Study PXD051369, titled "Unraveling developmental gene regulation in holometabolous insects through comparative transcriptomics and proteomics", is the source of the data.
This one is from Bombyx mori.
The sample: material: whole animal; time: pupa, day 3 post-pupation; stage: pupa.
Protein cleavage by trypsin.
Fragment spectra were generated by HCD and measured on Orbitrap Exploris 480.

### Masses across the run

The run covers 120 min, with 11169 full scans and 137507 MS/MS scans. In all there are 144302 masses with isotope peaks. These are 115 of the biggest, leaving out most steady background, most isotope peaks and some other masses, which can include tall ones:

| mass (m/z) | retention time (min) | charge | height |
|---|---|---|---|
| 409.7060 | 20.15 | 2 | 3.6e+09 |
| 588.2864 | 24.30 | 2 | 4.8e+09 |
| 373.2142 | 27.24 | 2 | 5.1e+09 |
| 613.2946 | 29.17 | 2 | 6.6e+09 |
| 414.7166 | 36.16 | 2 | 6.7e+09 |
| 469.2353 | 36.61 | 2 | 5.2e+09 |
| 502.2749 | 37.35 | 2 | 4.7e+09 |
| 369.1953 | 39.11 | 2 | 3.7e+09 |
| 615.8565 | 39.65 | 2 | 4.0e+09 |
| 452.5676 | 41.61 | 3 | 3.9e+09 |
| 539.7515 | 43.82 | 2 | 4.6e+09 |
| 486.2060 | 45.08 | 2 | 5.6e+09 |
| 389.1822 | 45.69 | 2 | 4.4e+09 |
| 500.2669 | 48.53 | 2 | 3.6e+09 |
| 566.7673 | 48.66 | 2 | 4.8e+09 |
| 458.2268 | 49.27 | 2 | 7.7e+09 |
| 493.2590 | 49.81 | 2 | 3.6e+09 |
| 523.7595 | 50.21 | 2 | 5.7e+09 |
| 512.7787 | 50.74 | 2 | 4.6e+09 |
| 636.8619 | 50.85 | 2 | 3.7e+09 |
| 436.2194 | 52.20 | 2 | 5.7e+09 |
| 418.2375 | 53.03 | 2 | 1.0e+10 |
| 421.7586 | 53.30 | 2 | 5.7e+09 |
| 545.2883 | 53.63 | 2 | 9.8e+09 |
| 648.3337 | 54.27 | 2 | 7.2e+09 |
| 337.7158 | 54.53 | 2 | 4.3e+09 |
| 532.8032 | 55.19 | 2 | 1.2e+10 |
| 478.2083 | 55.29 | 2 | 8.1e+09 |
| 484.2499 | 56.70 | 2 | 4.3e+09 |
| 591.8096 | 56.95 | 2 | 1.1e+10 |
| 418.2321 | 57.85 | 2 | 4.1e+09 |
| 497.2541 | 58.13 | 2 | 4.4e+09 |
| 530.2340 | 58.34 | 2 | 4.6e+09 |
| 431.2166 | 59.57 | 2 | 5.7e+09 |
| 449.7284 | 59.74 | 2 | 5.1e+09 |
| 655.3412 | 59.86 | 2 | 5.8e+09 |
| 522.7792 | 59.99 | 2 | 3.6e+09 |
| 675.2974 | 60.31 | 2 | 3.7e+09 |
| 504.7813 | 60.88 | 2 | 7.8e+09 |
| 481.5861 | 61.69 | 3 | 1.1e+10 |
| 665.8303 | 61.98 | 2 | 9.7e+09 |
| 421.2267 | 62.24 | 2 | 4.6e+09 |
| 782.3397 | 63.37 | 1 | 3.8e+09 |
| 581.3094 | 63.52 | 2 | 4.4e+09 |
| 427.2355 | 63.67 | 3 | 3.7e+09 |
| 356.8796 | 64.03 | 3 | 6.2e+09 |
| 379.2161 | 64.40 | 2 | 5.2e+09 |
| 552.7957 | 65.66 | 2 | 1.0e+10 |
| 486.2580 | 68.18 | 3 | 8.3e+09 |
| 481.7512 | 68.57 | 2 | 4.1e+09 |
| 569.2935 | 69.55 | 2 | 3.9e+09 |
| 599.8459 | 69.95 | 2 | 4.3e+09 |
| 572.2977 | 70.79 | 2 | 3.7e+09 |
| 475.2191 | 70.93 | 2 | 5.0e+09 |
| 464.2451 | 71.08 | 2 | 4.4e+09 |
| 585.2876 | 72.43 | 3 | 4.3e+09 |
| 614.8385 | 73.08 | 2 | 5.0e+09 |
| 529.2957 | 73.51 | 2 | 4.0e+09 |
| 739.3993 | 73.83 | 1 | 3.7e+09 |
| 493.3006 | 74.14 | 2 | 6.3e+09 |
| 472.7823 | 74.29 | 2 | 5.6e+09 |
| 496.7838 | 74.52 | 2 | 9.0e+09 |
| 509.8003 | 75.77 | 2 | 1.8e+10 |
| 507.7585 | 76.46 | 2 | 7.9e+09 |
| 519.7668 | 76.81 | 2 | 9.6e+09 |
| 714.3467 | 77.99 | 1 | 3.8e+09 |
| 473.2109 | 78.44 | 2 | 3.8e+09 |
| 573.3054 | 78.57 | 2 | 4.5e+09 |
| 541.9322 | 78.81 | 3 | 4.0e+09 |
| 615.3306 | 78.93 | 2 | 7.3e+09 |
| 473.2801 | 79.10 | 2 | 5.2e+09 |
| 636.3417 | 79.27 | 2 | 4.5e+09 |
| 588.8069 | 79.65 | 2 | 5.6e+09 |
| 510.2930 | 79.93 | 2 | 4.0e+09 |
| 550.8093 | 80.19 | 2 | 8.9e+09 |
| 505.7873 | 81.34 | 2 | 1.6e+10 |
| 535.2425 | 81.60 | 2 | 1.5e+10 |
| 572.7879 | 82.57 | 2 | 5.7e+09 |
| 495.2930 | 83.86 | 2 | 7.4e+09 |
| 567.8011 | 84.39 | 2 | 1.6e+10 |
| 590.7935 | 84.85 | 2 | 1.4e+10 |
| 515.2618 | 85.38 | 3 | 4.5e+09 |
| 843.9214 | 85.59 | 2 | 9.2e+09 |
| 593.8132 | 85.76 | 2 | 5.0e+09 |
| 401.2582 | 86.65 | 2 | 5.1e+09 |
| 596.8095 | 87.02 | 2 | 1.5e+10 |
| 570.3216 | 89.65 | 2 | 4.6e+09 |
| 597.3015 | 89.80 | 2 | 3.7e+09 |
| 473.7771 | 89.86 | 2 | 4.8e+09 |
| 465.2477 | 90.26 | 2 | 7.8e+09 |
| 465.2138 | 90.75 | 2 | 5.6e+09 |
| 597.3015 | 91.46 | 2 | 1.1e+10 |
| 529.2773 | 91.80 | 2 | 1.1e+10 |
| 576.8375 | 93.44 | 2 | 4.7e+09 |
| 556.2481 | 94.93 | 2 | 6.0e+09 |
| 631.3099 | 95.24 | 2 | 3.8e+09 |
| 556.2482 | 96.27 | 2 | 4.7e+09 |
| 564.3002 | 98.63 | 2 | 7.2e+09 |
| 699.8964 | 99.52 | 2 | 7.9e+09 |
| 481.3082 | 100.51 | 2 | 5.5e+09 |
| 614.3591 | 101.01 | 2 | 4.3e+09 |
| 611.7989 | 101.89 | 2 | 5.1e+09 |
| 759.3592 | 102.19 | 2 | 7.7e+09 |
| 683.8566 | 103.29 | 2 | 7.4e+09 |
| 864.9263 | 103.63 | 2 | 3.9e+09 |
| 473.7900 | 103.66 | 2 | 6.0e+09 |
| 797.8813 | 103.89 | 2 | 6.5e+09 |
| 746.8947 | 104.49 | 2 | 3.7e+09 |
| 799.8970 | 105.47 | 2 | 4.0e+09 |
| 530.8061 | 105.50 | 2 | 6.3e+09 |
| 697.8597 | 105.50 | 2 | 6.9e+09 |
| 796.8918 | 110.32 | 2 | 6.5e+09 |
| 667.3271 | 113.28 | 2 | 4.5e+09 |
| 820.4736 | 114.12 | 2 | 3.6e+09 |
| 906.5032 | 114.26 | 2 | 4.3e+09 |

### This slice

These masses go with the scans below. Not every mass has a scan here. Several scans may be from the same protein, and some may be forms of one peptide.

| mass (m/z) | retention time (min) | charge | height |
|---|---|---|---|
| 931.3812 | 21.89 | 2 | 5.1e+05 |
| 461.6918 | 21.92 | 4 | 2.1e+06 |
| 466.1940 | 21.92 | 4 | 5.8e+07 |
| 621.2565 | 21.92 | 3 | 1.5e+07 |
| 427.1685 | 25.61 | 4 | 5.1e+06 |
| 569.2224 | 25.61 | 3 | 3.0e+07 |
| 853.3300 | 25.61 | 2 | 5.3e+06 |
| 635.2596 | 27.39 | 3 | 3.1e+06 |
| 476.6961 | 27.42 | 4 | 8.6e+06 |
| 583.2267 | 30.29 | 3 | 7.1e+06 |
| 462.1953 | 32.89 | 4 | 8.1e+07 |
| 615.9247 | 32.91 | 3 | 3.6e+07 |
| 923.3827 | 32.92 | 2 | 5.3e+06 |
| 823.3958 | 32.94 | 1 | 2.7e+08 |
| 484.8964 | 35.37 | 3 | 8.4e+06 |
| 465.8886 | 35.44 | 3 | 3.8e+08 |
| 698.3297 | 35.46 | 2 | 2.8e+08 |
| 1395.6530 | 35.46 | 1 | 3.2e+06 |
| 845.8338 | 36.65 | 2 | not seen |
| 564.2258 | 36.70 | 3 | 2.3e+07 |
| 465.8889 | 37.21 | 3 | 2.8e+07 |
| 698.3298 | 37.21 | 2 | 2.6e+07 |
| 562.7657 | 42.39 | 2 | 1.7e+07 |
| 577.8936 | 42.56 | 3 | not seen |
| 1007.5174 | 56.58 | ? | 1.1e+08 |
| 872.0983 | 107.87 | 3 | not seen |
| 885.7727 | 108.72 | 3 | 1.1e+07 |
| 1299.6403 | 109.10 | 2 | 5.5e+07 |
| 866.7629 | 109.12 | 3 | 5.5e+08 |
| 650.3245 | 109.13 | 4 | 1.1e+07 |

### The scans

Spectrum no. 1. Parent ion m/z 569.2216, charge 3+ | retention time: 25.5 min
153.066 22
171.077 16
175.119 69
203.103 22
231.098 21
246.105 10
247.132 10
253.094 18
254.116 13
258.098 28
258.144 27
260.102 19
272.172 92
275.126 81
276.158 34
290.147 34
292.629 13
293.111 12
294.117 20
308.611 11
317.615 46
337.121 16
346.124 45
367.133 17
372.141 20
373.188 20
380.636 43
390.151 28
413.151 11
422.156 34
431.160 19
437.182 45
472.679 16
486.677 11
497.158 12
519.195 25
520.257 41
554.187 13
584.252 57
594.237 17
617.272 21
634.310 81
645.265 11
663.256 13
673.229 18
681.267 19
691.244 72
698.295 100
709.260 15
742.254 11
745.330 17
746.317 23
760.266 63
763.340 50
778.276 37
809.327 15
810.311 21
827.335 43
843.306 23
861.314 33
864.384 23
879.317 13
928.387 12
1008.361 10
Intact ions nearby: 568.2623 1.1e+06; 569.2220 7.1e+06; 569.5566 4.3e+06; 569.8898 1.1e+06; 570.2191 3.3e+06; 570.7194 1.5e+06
Ions assigned:
y1 175.119
y2 290.147
y3 437.182
y4 584.252
y4++ 292.629
y5 698.295
y6 827.335
y7 928.387
y10++ 594.237
b2 275.126
b3 390.151
b4 519.195
b4++ 260.102
b5++ 317.615
b6 691.244
b6++ 346.124
b7 778.276
b8 879.317
b9 1008.361
y4-CH4SO 520.257
y5-NH3 681.267
y6-CH4SO 763.340
y6-H2O 809.327
y6-NH3 810.311
y7-CH4SO 864.384
b3-H2O 372.141
b5-H2O++ 308.611
b6-H2O 673.229
b6-H2O++ 337.121
b7-H2O 760.266
b7-H2O++ 380.636
b8-H2O 861.314
b8-H2O++ 431.160
a2 247.132
internal TE-CO 203.103
internal TE 231.098
internal HD 253.094
Sequence: HHDEDGSTENFM(+15.99)DR
How sure: confident, 99%

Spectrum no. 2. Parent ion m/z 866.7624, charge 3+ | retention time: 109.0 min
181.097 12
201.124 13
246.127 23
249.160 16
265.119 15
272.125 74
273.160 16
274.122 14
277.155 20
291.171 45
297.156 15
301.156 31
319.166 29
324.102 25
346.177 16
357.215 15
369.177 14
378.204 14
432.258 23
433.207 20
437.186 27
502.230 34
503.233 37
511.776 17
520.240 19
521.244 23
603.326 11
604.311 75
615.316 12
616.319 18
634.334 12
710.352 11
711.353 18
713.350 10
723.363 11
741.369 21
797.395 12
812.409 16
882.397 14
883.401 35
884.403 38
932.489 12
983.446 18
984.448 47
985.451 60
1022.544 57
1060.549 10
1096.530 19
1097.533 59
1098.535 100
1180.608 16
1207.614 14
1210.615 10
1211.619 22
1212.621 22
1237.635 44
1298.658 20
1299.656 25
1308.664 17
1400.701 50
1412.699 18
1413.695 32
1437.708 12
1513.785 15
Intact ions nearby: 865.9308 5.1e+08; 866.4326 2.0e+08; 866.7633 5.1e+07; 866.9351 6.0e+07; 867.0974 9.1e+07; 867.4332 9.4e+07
Ions assigned:
y5 604.311
y6 741.369
y7 812.409
y9 1022.544
y9++ 511.776
y11 1180.608
y12 1237.635
y13 1400.701
y14 1513.785
b3 272.125
y6-H2O 723.363
y19-H2O++ 1098.535
internal LTY 378.204
internal LYC(+57.02) 437.186
internal PLAHPS 603.326
Sequence: VGDLTYLYC(+57.02)IYGGTPLAHPSWSK
How sure: probable, 90%

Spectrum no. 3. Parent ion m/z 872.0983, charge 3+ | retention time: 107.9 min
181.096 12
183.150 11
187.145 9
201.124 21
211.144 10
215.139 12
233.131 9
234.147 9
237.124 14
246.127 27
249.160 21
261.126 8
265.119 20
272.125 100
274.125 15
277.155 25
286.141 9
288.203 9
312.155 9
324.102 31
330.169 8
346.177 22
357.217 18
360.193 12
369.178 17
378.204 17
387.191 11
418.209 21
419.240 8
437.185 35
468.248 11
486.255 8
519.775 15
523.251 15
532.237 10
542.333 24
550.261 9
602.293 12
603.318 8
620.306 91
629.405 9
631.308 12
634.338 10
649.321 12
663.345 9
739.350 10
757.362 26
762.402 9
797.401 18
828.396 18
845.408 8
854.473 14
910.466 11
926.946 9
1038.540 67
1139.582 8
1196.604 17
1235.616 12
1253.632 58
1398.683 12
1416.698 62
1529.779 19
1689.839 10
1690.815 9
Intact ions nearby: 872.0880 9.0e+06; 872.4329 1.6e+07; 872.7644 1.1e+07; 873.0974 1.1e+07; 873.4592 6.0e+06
Relative to scan 2, this peptide measures about 16.01 Da heavier. Shared peaks include that scan's b3. Moved by the same mass, divided by the ion's charge: that scan's y5 to 620.306, y6 to 757.362, y9 to 1038.540, y9++ to 519.775, y11 to 1196.604.
Ions assigned:
y2 234.147
y4 523.251
y5 620.306
y6 757.362
y7 828.396
y9 1038.540
y9++ 519.775
y10 1139.582
y11 1196.604
y12 1253.632
y13 1416.698
y14 1529.779
y15++ 845.408
y16++ 926.946
b3 272.125
b5 486.255
b6 649.321
b7 762.402
y3-H2O 418.209
y5-H2O 602.293
y6-H2O 739.350
y12-H2O 1235.616
y13-H2O 1398.683
b5-H2O 468.248
b6-H2O 631.308
internal PL-CO 183.150
internal LT-CO 187.145
internal PL 211.144
internal LT 215.139
internal TY-CO 237.124
internal C(+57.02)I-CO 246.127
internal YL-CO 249.160
internal TY 265.119
internal C(+57.02)I 274.125
internal YL 277.155
internal GDL 286.141
internal DLT-H2O 312.155
internal YC(+57.02) 324.102
internal DLT 330.169
internal LTY-H2O 360.193
internal LTY 378.204
internal GDLT 387.191
internal PLAH 419.240
internal LYC(+57.02) 437.185
Sequence: VGDLTYLYC(+57.02)IYGGTPLAHPSW(+15.99)SK
How sure: likely, 75%
Also possible: another sequence or form [unlikely, 25%]

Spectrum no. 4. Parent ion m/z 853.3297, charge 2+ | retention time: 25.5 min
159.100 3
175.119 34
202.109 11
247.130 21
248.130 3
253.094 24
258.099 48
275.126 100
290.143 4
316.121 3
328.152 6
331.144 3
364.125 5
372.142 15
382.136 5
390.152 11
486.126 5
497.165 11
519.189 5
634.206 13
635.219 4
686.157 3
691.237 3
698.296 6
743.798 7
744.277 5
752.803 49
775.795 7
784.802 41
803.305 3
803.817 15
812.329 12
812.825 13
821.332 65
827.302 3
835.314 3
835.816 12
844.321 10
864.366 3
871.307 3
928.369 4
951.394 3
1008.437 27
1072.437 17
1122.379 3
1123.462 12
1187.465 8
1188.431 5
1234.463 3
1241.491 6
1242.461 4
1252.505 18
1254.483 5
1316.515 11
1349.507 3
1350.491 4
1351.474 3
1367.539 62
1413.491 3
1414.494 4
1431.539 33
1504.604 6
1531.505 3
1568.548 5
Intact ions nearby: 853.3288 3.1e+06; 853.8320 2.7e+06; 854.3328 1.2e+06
The same neutral mass as scan 1, at another charge and at about the same time. The peaks in common include scan 1's b2, b3, b4, b6, y1, y2, y5 and y7.
Ions assigned:
y1 175.119
y2 290.143
y5 698.296
y7 928.369
y9 1072.437
y10 1187.465
y11 1316.515
y12 1431.539
y13++ 784.802
b2 275.126
b3 390.152
b4 519.189
b6 691.237
y9-CH4SO 1008.437
y10-CH4SO 1123.462
y11-CH4SO 1252.505
y12-CH4SO 1367.539
y12-NH3 1414.494
y13-CH4SO 1504.604
y13-CH4SO++ 752.803
y13-H2O++ 775.795
b3-H2O 372.142
a2 247.130
parent-CH4SO++ 821.332
parent-H2O++ 844.321
internal HDE-H2O 364.125
internal HDE 382.136
internal HDED 497.165
Sequence: HHDEDGSTENFM(+15.99)DR
How sure: confident, 99%

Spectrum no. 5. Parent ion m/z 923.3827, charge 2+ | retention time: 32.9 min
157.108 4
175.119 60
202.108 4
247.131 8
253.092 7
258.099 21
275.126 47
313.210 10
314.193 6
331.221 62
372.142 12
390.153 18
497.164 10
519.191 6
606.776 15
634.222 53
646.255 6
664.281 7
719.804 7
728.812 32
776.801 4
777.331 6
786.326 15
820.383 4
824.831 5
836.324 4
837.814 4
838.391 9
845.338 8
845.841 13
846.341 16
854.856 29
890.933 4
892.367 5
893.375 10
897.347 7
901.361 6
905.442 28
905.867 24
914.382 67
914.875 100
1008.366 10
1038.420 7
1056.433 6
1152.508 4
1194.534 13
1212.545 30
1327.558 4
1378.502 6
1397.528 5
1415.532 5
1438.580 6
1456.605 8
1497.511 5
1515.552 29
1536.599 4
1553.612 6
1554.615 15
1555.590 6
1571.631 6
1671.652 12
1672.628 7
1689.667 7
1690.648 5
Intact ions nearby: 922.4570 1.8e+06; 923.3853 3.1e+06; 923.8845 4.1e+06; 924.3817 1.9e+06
Relative to scan 4, this peptide measures about 140.11 Da heavier. Recurring here: that scan's b2, b3, b4 and y1. Shifted by that mass: scan 4's y5 to 838.391 (y6 here), y9 to 1212.545 (y10 here), y10 to 1327.558 (y11 here), y11 to 1456.605 (y12 here), y12 to 1571.631 (y13 here).
Ions assigned:
y1 175.119
y2 331.221
y6 838.391
y10 1212.545
y10++ 606.776
y11 1327.558
y11++ 664.281
y12 1456.605
y12++ 728.812
y13 1571.631
y13++ 786.326
y14++ 854.856
b2 275.126
b3 390.153
b4 519.191
b5 634.222
b9 1008.366
b13 1515.552
b14 1671.652
b14++ 836.324
y1-H2O 157.108
y2-H2O 313.210
y2-NH3 314.193
y6-H2O 820.383
y10-H2O 1194.534
y12-H2O++ 719.804
y13-H2O 1553.612
y13-NH3 1554.615
y14-H2O++ 845.841
y14-NH3++ 846.341
b3-H2O 372.142
a2 247.131
parent-H2O++ 914.382
parent-NH3++ 914.875
internal HD 253.092
internal HDED 497.164
Sequence: HHDEDGSTENFMDRR
How sure: confident, 99%

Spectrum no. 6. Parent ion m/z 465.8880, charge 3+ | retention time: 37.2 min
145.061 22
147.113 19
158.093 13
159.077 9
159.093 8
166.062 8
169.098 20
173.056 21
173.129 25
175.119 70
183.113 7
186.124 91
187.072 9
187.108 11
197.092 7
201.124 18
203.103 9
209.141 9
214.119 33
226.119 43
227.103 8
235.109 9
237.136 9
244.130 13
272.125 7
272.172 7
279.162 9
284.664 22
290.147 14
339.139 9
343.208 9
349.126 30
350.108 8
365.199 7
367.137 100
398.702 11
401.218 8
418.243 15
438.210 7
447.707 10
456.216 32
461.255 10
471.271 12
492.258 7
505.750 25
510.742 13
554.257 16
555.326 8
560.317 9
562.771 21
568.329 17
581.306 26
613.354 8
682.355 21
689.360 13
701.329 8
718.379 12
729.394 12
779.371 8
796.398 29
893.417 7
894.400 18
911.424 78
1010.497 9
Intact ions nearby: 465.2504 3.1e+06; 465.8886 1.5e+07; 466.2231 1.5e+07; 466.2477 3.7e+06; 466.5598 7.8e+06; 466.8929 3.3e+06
Ions assigned:
y1 175.119
y2 290.147
y3 418.243
y4 581.306
y5 682.355
y6 796.398
y6++ 398.702
y7 911.424
y7++ 456.216
y8 1010.497
y8++ 505.750
y9++ 562.771
b2 173.056
b3 272.125
y1-NH3 158.093
y3-NH3 401.218
y6-NH3 779.371
y7-H2O 893.417
y7-NH3 894.400
y7-NH3++ 447.707
y9-NH3++ 554.257
a2 145.061
a3 244.130
internal VN-CO 186.124
internal VN 214.119
Sequence: DGVNVDNTYKDR
How sure: confident, 99%

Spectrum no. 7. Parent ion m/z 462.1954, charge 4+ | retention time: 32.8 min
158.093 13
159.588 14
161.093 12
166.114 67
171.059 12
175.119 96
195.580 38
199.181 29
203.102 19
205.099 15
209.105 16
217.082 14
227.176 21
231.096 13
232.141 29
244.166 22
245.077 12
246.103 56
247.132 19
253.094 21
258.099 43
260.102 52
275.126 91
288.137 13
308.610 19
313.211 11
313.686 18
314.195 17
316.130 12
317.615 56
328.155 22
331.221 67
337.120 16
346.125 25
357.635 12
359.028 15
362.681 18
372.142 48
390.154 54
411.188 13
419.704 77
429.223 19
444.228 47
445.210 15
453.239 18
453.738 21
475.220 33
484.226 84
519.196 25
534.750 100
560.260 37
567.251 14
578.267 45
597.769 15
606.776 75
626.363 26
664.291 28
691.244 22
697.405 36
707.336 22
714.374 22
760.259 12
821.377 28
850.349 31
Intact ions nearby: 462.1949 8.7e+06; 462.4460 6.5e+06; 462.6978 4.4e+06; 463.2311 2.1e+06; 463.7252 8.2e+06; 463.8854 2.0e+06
The same neutral mass as scan 5, in a different charge state and at about the same time. The peaks in common include that scan's b2, b3, b4, y1, y2, y10++ and y11++.
Ions assigned:
y1 175.119
y2 331.221
y2++ 166.114
y5++ 362.681
y6++ 419.704
y7++ 484.226
y8++ 534.750
y9++ 578.267
y10++ 606.776
y11++ 664.291
b2 275.126
b3 390.154
b3++ 195.580
b4 519.196
b4++ 260.102
b5++ 317.615
b6 691.244
b6++ 346.125
y1-NH3 158.093
y2-H2O 313.211
y2-NH3 314.195
y3-NH3 429.223
y4-NH3 560.260
y5-NH3 707.336
y6-NH3 821.377
y6-NH3++ 411.188
y7-H2O++ 475.220
y10-H2O++ 597.769
b3-H2O 372.142
b5-H2O++ 308.610
b6-H2O++ 337.120
a2 247.132
internal TE-CO 203.102
internal DE-CO 217.082
internal TE 231.096
internal DE 245.077
internal HD 253.094
Sequence: HHDEDGSTENFMDRR
How sure: confident, 99%

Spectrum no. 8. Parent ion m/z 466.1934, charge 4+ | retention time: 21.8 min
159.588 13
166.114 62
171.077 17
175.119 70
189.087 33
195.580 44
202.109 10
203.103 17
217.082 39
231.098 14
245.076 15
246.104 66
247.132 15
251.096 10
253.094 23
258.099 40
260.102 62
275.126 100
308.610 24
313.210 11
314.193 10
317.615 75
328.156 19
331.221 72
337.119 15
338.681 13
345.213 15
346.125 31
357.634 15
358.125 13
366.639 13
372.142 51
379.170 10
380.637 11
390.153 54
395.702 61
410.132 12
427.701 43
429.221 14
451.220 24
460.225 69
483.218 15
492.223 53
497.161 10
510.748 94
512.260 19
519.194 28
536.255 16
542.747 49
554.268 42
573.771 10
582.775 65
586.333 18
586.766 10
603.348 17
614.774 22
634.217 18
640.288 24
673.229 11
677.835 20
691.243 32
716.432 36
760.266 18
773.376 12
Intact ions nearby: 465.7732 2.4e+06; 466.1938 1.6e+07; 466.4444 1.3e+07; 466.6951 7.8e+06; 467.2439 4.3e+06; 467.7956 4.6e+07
Against scan 7, this peptide measures about 15.99 Da heavier. Recurring here: scan 7's b4, b4++, b5++, b6, b6++, y1, y2 and y2++. Shifted by that mass, divided by the ion's charge: that scan's y6++ to 427.701, y7++ to 492.223, y8++ to 542.747, y10++ to 614.774.
Ions assigned:
y1 175.119
y2 331.221
y2++ 166.114
y6++ 427.701
y7++ 492.223
y8++ 542.747
y10++ 614.774
b2 275.126
b3 390.153
b3++ 195.580
b4 519.194
b4++ 260.102
b5 634.217
b5++ 317.615
b6 691.243
b6++ 346.125
y2-H2O 313.210
y2-NH3 314.193
y3-NH3 429.221
y6-CH4SO++ 395.702
y7-CH4SO++ 460.225
y7-H2O++ 483.218
y8-CH4SO++ 510.748
y10-CH4SO++ 582.775
b3-H2O 372.142
b4-H2O++ 251.096
b5-H2O++ 308.610
b6-H2O 673.229
b6-H2O++ 337.119
b7-H2O 760.266
b7-H2O++ 380.637
a2 247.132
internal ST-H2O 171.077
internal ST 189.087
internal TE-CO 203.103
internal DE-CO 217.082
internal TE 231.098
internal DE 245.076
internal HD 253.094
internal HDED 497.161
Sequence: HHDEDGSTENFM(+15.99)DRR
How sure: confident, 99%

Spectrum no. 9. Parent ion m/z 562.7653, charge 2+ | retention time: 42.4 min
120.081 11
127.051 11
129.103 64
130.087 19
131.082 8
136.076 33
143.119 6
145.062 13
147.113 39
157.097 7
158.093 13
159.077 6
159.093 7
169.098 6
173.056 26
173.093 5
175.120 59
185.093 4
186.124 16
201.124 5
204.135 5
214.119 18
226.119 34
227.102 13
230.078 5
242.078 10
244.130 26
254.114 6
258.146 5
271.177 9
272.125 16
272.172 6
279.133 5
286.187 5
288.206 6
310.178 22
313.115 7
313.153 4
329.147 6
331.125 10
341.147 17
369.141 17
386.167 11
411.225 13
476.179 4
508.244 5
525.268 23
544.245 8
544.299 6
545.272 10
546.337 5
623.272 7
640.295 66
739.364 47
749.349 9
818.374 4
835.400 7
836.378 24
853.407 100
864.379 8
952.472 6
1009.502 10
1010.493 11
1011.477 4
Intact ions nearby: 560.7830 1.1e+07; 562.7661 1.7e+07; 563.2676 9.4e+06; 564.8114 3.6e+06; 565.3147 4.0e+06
Relative to scan 6, this peptide measures about 271.13 Da lighter. The peaks in common include that scan's b2 and b3. Shifted by that mass: scan 6's y3 to 147.113 (y1 here), y4 to 310.178 (y2 here), y5 to 411.225 (y3 here), y6 to 525.268 (y4 here), y7 to 640.295 (y5 here).
Ions assigned:
y1 147.113
y2 310.178
y3 411.225
y4 525.268
y5 640.295
y6 739.364
y7 853.407
y8 952.472
y9 1009.502
b2 173.056
b3 272.125
b4 386.167
y1-H2O 129.103
y1-NH3 130.087
y4-NH3 508.244
y5-NH3 623.272
y7-H2O 835.400
y7-NH3 836.378
b3-H2O 254.114
b4-NH3 369.141
a2 145.062
a3 244.130
internal GV 157.097
internal VN-CO 186.124
internal VN 214.119
internal DN 230.078
internal DNT-H2O 313.115
internal NVD 329.147
internal DNT 331.125
imm(Y) 136.076
Sequence: DGVNVDNTYK
How sure: confident, 99%

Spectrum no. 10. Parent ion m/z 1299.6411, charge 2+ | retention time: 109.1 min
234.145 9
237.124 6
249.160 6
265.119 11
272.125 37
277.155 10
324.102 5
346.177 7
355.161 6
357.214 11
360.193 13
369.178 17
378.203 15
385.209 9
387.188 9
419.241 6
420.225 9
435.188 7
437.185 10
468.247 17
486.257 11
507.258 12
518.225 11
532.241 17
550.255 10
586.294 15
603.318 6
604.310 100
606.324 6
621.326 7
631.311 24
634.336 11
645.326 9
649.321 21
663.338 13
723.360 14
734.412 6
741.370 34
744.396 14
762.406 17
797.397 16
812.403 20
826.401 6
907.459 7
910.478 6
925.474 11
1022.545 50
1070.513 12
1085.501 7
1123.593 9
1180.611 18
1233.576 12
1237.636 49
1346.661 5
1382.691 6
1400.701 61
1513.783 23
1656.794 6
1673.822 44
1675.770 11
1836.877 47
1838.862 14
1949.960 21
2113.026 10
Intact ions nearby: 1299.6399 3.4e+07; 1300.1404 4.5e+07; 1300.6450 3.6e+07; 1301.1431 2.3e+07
The same neutral mass as scan 2, at another charge and at about the same time. Recurring here: that scan's y5, y6, y7, y9, y11, y12, y13 and y14.
Ions assigned:
y2 234.145
y3 420.225
y4 507.258
y5 604.310
y6 741.370
y7 812.403
y9 1022.545
y10 1123.593
y11 1180.611
y12 1237.636
y13 1400.701
y14 1513.783
y15 1673.822
y16 1836.877
y17 1949.960
y18 2113.026
b3 272.125
b4 385.209
b5 486.257
b6 649.321
b7 762.406
b8 925.474
b9 1085.501
y5-H2O 586.294
y6-H2O 723.360
y13-H2O 1382.691
y15-NH3 1656.794
b5-H2O 468.247
b6-H2O 631.311
b7-H2O 744.396
b8-H2O 907.459
a4 357.214
a6 621.326
a7 734.412
internal TY-CO 237.124
internal YL-CO 249.160
internal TY 265.119
internal YL 277.155
internal YC(+57.02) 324.102
internal LTY-H2O 360.193
internal LTY 378.203
internal GDLT 387.188
internal PLAH 419.241
internal LYC(+57.02) 437.185
Sequence: VGDLTYLYC(+57.02)IYGGTPLAHPSWSK
How sure: confident, 99%

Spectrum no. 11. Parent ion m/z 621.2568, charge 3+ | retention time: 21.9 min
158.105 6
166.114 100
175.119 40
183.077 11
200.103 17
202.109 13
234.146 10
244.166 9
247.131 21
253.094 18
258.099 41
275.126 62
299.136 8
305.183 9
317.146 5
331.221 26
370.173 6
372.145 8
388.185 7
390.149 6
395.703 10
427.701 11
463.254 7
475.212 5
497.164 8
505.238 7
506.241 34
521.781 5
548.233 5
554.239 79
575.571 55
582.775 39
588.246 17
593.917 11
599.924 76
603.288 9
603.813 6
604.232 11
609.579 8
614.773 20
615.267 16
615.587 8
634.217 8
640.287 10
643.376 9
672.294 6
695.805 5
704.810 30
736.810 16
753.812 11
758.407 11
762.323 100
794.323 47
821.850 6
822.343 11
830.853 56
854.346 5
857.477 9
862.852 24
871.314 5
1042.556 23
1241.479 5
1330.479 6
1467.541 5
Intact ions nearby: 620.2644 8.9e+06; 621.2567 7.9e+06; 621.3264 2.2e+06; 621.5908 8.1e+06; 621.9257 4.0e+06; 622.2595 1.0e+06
The same neutral mass as scan 8, in a different charge state and at about the same time. The peaks in common include scan 8's b2, b3, b5, y1, y2, y2++, y6++ and y10++.
Ions assigned:
y1 175.119
y2 331.221
y2++ 166.114
y6++ 427.701
y10++ 614.773
y11++ 672.294
y12++ 736.810
y13++ 794.323
y14++ 862.852
y14+++ 575.571
b2 275.126
b3 390.149
b5 634.217
y6-CH4SO++ 395.703
y10-CH4SO++ 582.775
y11-CH4SO++ 640.287
y12-CH4SO++ 704.810
y13-CH4SO++ 762.323
y14-CH4SO++ 830.853
y14-NH3++ 854.346
b3-H2O 372.145
b13-CH4SO 1467.541
a2 247.131
parent-CH4SO+++ 599.924
parent-NH3+++ 615.587
internal HDED 497.164
Sequence: HHDEDGSTENFM(+15.99)DRR
How sure: confident, 99%

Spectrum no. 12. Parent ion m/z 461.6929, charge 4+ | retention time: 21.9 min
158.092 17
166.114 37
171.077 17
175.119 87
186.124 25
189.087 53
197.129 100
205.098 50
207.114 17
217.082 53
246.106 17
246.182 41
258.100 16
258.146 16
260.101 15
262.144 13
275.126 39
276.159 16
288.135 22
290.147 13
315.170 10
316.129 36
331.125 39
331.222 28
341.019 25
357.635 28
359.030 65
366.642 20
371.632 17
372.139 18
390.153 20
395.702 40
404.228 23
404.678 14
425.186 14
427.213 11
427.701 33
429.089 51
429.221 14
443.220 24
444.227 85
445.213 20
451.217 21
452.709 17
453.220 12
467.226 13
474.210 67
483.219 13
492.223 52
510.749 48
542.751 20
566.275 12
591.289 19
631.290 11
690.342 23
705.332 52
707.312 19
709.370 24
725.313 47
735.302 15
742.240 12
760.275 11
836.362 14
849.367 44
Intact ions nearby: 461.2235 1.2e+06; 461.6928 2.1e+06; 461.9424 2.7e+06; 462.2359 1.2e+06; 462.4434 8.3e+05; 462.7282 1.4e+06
Ions assigned:
y1 175.119
y2 331.222
y2++ 166.114
y6++ 427.701
y7++ 492.223
y8++ 542.751
b2 275.126
b3 390.153
b4++ 260.101
y1-NH3 158.092
y3-NH3 429.221
y6-CH4SO++ 395.702
y7-H2O++ 483.219
y8-CH4SO++ 510.749
b3-H2O 372.139
b7-H2O++ 371.632
Sequence: HHDED(-18.01)GSTENFM(+15.99)DRR
How sure: possible, 45%
Also possible: HHDEDGS(-18.01)TENFM(+15.99)DRR [unlikely, 20%]; HHDE(-18.01)DGSTENFM(+15.99)DRR [unlikely, 10%]; HHD(-18.01)EDGSTENFM(+15.99)DRR [unlikely, 5%]; another sequence or form [unlikely, 20%]
The site of the modification is ambiguous.

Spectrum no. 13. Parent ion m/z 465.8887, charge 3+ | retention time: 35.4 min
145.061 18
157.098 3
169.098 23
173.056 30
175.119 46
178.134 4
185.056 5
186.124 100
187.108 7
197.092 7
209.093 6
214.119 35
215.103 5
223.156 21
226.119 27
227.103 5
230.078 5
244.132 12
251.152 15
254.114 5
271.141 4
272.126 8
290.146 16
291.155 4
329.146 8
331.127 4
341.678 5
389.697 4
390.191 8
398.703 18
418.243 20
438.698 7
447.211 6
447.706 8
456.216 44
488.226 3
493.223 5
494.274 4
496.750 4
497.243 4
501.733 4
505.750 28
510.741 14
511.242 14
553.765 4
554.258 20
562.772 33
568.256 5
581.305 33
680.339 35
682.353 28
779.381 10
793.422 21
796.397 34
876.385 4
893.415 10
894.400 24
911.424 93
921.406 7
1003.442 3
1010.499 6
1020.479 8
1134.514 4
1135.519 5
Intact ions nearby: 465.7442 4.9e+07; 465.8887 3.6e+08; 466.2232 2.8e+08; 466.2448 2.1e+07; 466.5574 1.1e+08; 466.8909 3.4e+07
The same precursor as scan 6, but 2 min earlier. Recurring here: that scan's y5, y6, y6++, y7, y7++, y8, y8++ and y9++.
Ions assigned:
y1 175.119
y2 290.146
y3 418.243
y4 581.305
y4++ 291.155
y5 682.353
y5++ 341.678
y6 796.397
y6++ 398.703
y7 911.424
y7++ 456.216
y8 1010.499
y8++ 505.750
y9++ 562.772
b2 173.056
b3 272.126
b10++ 553.765
y6-H2O++ 389.697
y6-NH3++ 390.191
y7-H2O 893.415
y7-NH3 894.400
y7-H2O++ 447.211
y7-NH3++ 447.706
y8-H2O++ 496.750
y9-NH3++ 554.258
b3-H2O 254.114
a2 145.061
a3 244.132
internal GV 157.098
internal VN-CO 186.124
internal VD-CO 187.108
internal VN 214.119
internal VD 215.103
internal DN 230.078
internal GVN 271.141
internal NVD 329.146
internal DNT 331.127
Sequence: DGVNVDNTYKDR
How sure: confident, 99%

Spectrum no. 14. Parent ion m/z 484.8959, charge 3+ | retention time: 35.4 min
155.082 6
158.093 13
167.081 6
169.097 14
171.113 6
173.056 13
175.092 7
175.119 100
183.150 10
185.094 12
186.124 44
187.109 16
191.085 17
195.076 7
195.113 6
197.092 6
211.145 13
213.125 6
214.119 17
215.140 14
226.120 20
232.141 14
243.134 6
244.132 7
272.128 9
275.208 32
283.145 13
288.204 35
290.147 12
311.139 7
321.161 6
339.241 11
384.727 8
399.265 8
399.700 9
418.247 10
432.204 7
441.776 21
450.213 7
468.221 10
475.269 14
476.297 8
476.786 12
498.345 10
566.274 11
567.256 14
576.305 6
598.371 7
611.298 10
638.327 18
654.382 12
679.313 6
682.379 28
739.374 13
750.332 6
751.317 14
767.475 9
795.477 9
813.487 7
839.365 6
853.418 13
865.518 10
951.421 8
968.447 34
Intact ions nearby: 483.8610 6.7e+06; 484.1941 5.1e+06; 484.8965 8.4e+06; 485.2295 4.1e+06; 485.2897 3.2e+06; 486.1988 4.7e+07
Compared with scan 13, this peptide measures about 57.02 Da heavier. Recurring here: scan 13's b2, b3, y1 and y2. Moved by the same mass: that scan's y3 to 475.269, y4 to 638.327, y5 to 739.374, y6 to 853.418, y7 to 968.447.
Ions assigned:
y1 175.119
y2 290.147
y3 475.269
y4 638.327
y5 739.374
y6 853.418
y7 968.447
b2 173.056
b3 272.128
y1-NH3 158.093
y7-NH3 951.421
a3 244.132
Sequence: DGVNVDNTYK(+57.02)DR
How sure: likely, 75%
Also possible: another sequence or form [unlikely, 25%]

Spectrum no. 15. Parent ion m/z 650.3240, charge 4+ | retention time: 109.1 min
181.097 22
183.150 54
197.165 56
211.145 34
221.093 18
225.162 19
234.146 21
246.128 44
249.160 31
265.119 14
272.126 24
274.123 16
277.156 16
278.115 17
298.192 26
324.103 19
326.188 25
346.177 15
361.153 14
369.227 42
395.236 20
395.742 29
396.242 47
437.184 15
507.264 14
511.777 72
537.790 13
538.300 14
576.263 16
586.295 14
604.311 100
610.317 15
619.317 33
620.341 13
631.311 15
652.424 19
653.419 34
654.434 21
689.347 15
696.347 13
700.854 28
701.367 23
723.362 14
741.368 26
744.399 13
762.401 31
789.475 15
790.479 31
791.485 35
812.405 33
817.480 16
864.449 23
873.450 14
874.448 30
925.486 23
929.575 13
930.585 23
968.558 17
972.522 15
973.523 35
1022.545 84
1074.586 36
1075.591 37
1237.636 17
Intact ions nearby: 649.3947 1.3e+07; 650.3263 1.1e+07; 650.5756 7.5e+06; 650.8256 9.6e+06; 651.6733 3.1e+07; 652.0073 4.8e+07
Same neutral mass as scan 10, at another charge and at about the same time. Shared peaks include that scan's b7, y2, y4, y5, y6, y7, y9 and y12.
Ions assigned:
y2 234.146
y4 507.264
y5 604.311
y6 741.368
y7 812.405
y8 925.486
y9 1022.545
y9++ 511.777
y12 1237.636
y12++ 619.317
y13++ 700.854
b3 272.126
b7 762.401
y5-H2O 586.295
y6-H2O 723.362
y12-H2O++ 610.317
b6-H2O 631.311
b7-H2O 744.399
internal YGG 278.115
internal SWS 361.153
internal LYC(+57.02) 437.184
Sequence: VGDLTYLYC(+57.02)IYGGTPLAHPSWSK
How sure: confident, 99%

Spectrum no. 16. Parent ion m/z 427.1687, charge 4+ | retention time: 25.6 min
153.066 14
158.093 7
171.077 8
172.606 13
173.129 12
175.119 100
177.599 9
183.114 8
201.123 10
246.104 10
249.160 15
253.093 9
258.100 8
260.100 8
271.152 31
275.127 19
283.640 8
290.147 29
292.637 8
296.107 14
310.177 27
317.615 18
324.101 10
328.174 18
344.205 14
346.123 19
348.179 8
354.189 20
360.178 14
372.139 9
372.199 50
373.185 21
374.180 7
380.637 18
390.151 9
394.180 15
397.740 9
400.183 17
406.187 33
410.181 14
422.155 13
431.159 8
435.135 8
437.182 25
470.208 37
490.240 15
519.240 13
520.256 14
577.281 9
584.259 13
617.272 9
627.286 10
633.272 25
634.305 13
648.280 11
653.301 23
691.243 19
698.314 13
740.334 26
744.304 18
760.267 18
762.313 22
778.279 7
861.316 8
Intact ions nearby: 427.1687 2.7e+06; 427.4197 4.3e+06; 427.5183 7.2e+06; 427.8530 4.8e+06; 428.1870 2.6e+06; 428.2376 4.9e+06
Same neutral mass as scan 4, in a different charge state and at about the same time. The peaks in common include scan 4's b2, b3, b6, y1 and y2.
Ions assigned:
y1 175.119
y2 290.147
y3 437.182
y4 584.259
b2 275.127
b3 390.151
b4++ 260.100
b5++ 317.615
b6 691.243
b6++ 346.123
b7 778.279
y1-NH3 158.093
y3-CH4SO 373.185
y4-CH4SO 520.256
b3-H2O 372.139
b7-H2O 760.267
b7-H2O++ 380.637
b8-H2O 861.316
b8-H2O++ 431.159
Sequence: HHDEDGSTENFM(+15.99)DR
How sure: confident, 99%
Probable co-eluting peptide: RNTM(+15.99)EYC(+57.02)YK/3 at m/z 427.52, with b2 271.152, y2 310.177, b3 372.199, y3 470.208, y4 633.272, b5 648.280, y5 762.313

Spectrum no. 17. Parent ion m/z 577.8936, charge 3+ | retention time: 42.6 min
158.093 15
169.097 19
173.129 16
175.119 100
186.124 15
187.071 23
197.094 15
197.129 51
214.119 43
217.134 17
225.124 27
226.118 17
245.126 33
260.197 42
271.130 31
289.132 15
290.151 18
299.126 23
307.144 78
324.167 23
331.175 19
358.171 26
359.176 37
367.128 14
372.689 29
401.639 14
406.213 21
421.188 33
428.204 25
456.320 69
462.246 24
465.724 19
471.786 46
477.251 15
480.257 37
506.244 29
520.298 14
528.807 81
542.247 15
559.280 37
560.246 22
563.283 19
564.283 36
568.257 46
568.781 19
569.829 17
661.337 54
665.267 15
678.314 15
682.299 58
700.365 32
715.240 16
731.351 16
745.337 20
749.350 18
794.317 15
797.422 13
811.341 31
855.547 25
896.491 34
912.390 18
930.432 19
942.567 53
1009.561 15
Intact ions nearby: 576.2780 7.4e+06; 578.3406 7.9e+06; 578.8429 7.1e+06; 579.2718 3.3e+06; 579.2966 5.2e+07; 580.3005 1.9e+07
Ions assigned:
y1 175.119
y3 421.188
y4 568.257
y5 682.299
y6 811.341
y7 912.390
b6++ 367.128
y1-NH3 158.093
y5-NH3 665.267
y6-NH3 794.317
b2-H2O 299.126
b6-H2O 715.240
b7-H2O++ 401.639
Sequence: (+42.01)-HHDEDGSTENFMDR
How sure: probable, 85%
Also possible: another sequence or form [unlikely, 15%]

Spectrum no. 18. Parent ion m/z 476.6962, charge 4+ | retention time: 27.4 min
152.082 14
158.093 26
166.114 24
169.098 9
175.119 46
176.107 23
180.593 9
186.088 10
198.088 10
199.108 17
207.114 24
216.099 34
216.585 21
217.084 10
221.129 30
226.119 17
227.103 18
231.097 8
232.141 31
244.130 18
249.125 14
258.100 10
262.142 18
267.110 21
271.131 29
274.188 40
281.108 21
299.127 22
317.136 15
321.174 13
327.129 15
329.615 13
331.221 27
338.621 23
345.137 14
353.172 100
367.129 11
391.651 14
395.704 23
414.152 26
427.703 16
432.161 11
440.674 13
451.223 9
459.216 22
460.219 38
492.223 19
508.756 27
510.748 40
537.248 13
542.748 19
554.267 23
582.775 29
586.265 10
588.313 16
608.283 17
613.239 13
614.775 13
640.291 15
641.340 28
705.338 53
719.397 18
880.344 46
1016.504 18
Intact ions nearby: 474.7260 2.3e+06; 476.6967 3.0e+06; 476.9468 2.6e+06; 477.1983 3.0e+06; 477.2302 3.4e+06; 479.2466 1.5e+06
Compared with scan 11, the neutral mass is about 42.01 Da heavier. Shared peaks include scan 11's y1, y2, y2++, y6++ and y10++. Shifted by that mass: that scan's b2 to 317.136, b3 to 432.161.
Ions assigned:
y1 175.119
y2 331.221
y2++ 166.114
y6++ 427.703
y7++ 492.223
y8++ 542.748
y9++ 586.265
y10++ 614.775
b2 317.136
b3 432.161
b3++ 216.585
b4++ 281.108
b5++ 338.621
b6++ 367.129
y1-NH3 158.093
y6-CH4SO++ 395.704
y8-CH4SO++ 510.748
y9-CH4SO++ 554.267
y10-CH4SO++ 582.775
b2-H2O 299.127
b3-H2O 414.152
b5-H2O++ 329.615
a1 152.082
Sequence: (+42.01)-HHDEDGSTENFM(+15.99)DRR
How sure: probable, 85%
Also possible: another sequence or form [unlikely, 15%]

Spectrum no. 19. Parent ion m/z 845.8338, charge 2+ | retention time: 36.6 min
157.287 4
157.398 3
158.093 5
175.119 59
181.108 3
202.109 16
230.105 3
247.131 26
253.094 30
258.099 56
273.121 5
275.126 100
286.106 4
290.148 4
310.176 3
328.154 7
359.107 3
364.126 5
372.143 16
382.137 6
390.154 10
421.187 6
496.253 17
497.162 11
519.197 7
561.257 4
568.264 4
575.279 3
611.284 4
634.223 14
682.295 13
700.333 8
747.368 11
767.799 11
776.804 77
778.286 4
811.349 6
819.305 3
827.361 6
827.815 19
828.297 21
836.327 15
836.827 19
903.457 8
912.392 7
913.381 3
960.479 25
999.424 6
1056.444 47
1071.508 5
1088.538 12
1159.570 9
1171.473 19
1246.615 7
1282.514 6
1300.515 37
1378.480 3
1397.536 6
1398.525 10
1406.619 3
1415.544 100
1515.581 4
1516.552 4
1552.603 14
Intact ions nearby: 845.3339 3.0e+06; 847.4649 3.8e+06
Ions assigned:
y1 175.119
y2 290.148
y3 421.187
y5 682.295
y6 811.349
y7 912.392
y8 999.424
y9 1056.444
y10 1171.473
y11 1300.515
y12 1415.544
y13 1552.603
y13++ 776.804
b2 275.126
b3 390.154
b4 519.197
b5 634.223
b7 778.286
y1-NH3 158.093
y2-NH3 273.121
y11-H2O 1282.514
y12-H2O 1397.536
y12-NH3 1398.525
y13-H2O++ 767.799
b3-H2O 372.143
a2 247.131
parent-H2O++ 836.327
parent-NH3++ 836.827
internal HD 253.094
internal HDE-H2O 364.126
internal HDE 382.137
internal HDED 497.162
Sequence: HHDEDGSTENFMDR as its M+1 isotope
How sure: confident, 99%

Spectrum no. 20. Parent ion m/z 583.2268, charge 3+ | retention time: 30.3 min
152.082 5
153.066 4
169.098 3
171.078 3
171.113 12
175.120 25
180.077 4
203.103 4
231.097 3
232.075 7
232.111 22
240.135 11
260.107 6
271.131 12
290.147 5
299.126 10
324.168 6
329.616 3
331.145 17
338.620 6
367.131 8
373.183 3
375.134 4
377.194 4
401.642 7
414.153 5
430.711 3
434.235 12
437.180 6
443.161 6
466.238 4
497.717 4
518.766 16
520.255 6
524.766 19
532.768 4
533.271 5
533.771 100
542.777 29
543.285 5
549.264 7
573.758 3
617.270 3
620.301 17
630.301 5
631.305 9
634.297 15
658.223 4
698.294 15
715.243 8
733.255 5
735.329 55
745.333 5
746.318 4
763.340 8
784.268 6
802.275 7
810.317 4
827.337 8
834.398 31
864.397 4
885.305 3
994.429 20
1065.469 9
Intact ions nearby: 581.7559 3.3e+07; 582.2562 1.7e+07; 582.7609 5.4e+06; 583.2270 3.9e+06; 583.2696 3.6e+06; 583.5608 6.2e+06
Compared with scan 17, the neutral mass is about 16.00 Da heavier. The peaks in common include that scan's b6++ and y1. Shifted by that mass: that scan's y3 to 437.180, y5 to 698.294, y6 to 827.337.
Ions assigned:
y1 175.120
y2 290.147
y3 437.180
y5 698.294
y6 827.337
b1 180.077
b5++ 338.620
b6 733.255
b6++ 367.131
y3-CH4SO 373.183
y4-CH4SO 520.255
y5-CH4SO 634.297
y6-CH4SO 763.340
y6-NH3 810.317
b2-H2O 299.126
b3-H2O 414.153
b5-H2O 658.223
b5-H2O++ 329.616
b6-H2O 715.243
b7-H2O 802.275
b7-H2O++ 401.642
a1 152.082
Sequence: (+42.01)-HHDEDGSTENFM(+15.99)DR
How sure: probable, 90%

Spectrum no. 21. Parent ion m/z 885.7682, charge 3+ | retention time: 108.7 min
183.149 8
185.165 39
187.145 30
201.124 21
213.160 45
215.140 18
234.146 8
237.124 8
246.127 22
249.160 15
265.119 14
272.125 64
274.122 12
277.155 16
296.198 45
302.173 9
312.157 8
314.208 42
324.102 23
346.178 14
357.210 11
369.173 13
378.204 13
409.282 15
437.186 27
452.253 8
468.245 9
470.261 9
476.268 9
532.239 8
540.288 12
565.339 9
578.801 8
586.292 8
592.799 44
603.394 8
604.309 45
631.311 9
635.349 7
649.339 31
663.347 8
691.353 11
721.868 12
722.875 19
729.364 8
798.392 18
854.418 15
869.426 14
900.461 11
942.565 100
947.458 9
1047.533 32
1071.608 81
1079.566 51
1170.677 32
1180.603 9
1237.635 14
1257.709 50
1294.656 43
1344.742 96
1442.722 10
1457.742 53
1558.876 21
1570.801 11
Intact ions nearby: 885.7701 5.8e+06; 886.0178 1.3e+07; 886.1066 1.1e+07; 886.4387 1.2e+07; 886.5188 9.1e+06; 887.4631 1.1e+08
Against scan 10, this peptide measures about 57.02 Da heavier. Shared peaks include scan 10's b3, y2 and y5. Shifted by that mass: scan 10's y6 to 798.392, y7 to 869.426, y9 to 1079.566, y10 to 1180.603, y11 to 1237.635.
Ions assigned:
y2 234.146
y5 604.309
y6 798.392
y7 869.426
y9 1079.566
y9++ 540.288
y10 1180.603
y11 1237.635
y12 1294.656
y13++ 729.364
y14 1570.801
y16++ 947.458
b3 272.125
y5-H2O 586.292
b5-H2O 468.245
b6-H2O 631.311
internal LTY 378.204
internal LYC(+57.02) 437.186
Sequence: VGDLTYLYC(+57.02)IYGGTPLAH(+57.02)PSWSK
How sure: probable, 90%

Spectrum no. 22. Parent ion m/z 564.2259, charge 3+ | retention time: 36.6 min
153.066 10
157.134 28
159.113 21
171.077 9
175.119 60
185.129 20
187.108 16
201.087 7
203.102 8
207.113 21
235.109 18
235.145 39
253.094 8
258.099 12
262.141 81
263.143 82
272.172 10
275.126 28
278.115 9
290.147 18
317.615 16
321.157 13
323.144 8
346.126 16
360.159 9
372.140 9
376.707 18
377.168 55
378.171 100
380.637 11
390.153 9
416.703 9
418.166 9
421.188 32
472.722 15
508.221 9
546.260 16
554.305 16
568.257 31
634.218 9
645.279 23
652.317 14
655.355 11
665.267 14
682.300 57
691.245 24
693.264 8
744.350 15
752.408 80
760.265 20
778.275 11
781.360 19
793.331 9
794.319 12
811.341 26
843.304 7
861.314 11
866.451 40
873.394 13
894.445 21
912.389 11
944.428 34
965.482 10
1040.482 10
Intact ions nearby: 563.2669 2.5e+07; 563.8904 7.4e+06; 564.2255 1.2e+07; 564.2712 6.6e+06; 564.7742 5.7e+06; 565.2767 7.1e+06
Ions assigned:
y1 175.119
y2 290.147
y3 421.188
y4 568.257
y5 682.300
y6 811.341
y7 912.389
b2 275.126
b3 390.153
b5 634.218
b5++ 317.615
b6 691.245
b6++ 346.126
b7 778.275
y5-NH3 665.267
y6-H2O 793.331
y6-NH3 794.319
b3-H2O 372.140
b7-H2O 760.265
b7-H2O++ 380.637
b8-H2O 861.314
Sequence: HHDEDGSTENFMDR as its M+1 isotope
How sure: confident, 99%

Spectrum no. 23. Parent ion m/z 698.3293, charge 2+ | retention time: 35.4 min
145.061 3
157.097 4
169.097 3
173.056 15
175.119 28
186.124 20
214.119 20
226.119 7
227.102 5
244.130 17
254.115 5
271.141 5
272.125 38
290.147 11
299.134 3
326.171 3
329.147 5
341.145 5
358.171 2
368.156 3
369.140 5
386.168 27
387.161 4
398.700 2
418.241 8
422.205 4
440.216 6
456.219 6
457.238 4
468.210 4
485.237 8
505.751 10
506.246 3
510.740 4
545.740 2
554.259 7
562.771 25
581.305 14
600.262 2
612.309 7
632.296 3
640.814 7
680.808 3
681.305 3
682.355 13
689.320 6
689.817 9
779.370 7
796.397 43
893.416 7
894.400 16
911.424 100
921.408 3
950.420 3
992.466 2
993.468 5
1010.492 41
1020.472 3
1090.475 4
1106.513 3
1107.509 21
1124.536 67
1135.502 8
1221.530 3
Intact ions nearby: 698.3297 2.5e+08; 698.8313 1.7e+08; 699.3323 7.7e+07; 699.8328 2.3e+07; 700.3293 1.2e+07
Same neutral mass as scan 13, in a different charge state and at about the same time. Recurring here: scan 13's y5, y6, y6++, y7, y7++, y8, y8++ and y9++.
Ions assigned:
y1 175.119
y2 290.147
y3 418.241
y4 581.305
y5 682.355
y6 796.397
y6++ 398.700
y7 911.424
y7++ 456.219
y8 1010.492
y8++ 505.751
y9 1124.536
y9++ 562.771
y10++ 612.309
y11++ 640.814
b2 173.056
b3 272.125
b4 386.168
b5 485.237
b6 600.262
b10 1106.513
y6-NH3 779.370
y7-H2O 893.416
y7-NH3 894.400
y8-NH3 993.468
y9-NH3 1107.509
y9-NH3++ 554.259
b3-H2O 254.115
b4-H2O 368.156
b4-NH3 369.140
b5-NH3 468.210
a2 145.061
a3 244.130
a4 358.171
a5 457.238
parent-H2O++ 689.320
parent-NH3++ 689.817
internal GV 157.097
internal VN-CO 186.124
internal VN 214.119
internal GVN 271.141
internal NVD 329.147
Sequence: DGVNVDNTYKDR
How sure: confident, 99%

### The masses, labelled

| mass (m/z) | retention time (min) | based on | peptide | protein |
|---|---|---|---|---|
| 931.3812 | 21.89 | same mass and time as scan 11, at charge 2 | HHDEDGSTENFM(+15.99)DRR | Hemolin (C4PAW6) |
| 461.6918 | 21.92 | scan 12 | HHDED(-18.01)GSTENFM(+15.99)DRR (only a guess) | Hemolin (C4PAW6), if the peptide is right |
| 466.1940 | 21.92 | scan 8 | HHDEDGSTENFM(+15.99)DRR | Hemolin (C4PAW6) |
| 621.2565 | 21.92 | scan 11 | HHDEDGSTENFM(+15.99)DRR | Hemolin (C4PAW6) |
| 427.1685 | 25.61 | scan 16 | HHDEDGSTENFM(+15.99)DR | Hemolin (C4PAW6) |
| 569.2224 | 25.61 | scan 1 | HHDEDGSTENFM(+15.99)DR | Hemolin (C4PAW6) |
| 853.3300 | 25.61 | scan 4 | HHDEDGSTENFM(+15.99)DR | Hemolin (C4PAW6) |
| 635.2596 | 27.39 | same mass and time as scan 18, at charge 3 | (+42.01)-HHDEDGSTENFM(+15.99)DRR | Hemolin (C4PAW6) |
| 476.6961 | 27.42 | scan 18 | (+42.01)-HHDEDGSTENFM(+15.99)DRR | Hemolin (C4PAW6) |
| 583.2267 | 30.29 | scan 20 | (+42.01)-HHDEDGSTENFM(+15.99)DR | Hemolin (C4PAW6) |
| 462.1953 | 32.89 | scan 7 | HHDEDGSTENFMDRR | Hemolin (C4PAW6) |
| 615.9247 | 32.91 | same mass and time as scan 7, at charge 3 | HHDEDGSTENFMDRR | Hemolin (C4PAW6) |
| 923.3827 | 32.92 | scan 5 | HHDEDGSTENFMDRR | Hemolin (C4PAW6) |
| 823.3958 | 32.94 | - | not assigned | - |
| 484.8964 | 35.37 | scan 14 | DGVNVDNTYK(+57.02)DR (uncertain) | Hemolin (C4PAW6), if the peptide is right |
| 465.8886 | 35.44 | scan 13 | DGVNVDNTYKDR | Hemolin (C4PAW6) |
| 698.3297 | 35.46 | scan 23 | DGVNVDNTYKDR | Hemolin (C4PAW6) |
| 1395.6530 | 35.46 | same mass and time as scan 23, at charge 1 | DGVNVDNTYKDR | Hemolin (C4PAW6) |
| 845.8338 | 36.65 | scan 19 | HHDEDGSTENFMDR as its M+1 isotope | Hemolin (C4PAW6) |
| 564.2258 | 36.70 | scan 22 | HHDEDGSTENFMDR as its M+1 isotope | Hemolin (C4PAW6) |
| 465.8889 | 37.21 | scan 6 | DGVNVDNTYKDR | Hemolin (C4PAW6) |
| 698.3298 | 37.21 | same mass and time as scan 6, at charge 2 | DGVNVDNTYKDR | Hemolin (C4PAW6) |
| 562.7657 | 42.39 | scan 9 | DGVNVDNTYK | Hemolin (C4PAW6) |
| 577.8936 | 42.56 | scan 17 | (+42.01)-HHDEDGSTENFMDR | Hemolin (C4PAW6) |
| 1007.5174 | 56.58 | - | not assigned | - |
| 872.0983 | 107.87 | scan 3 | VGDLTYLYC(+57.02)IYGGTPLAHPSW(+15.99)SK (uncertain) | Hemolin (C4PAW6), if the peptide is right |
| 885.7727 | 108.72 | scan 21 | VGDLTYLYC(+57.02)IYGGTPLAH(+57.02)PSWSK | Hemolin (C4PAW6) |
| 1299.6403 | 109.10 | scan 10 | VGDLTYLYC(+57.02)IYGGTPLAHPSWSK | Hemolin (C4PAW6) |
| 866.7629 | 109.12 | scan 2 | VGDLTYLYC(+57.02)IYGGTPLAHPSWSK | Hemolin (C4PAW6) |
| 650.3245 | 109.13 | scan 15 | VGDLTYLYC(+57.02)IYGGTPLAHPSWSK | Hemolin (C4PAW6) |

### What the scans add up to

- Scans 1, 2, 4, 5, 6, 7, 8, 9, 10, 11, 13, 15, 16, 17, 18, 19, 20, 21, 22 and 23: 5 peptides of Hemolin (C4PAW6). These scans cover residues 158-172 and 244-278 of its 410 residues. Scans 3, 12 and 14 may belong here too.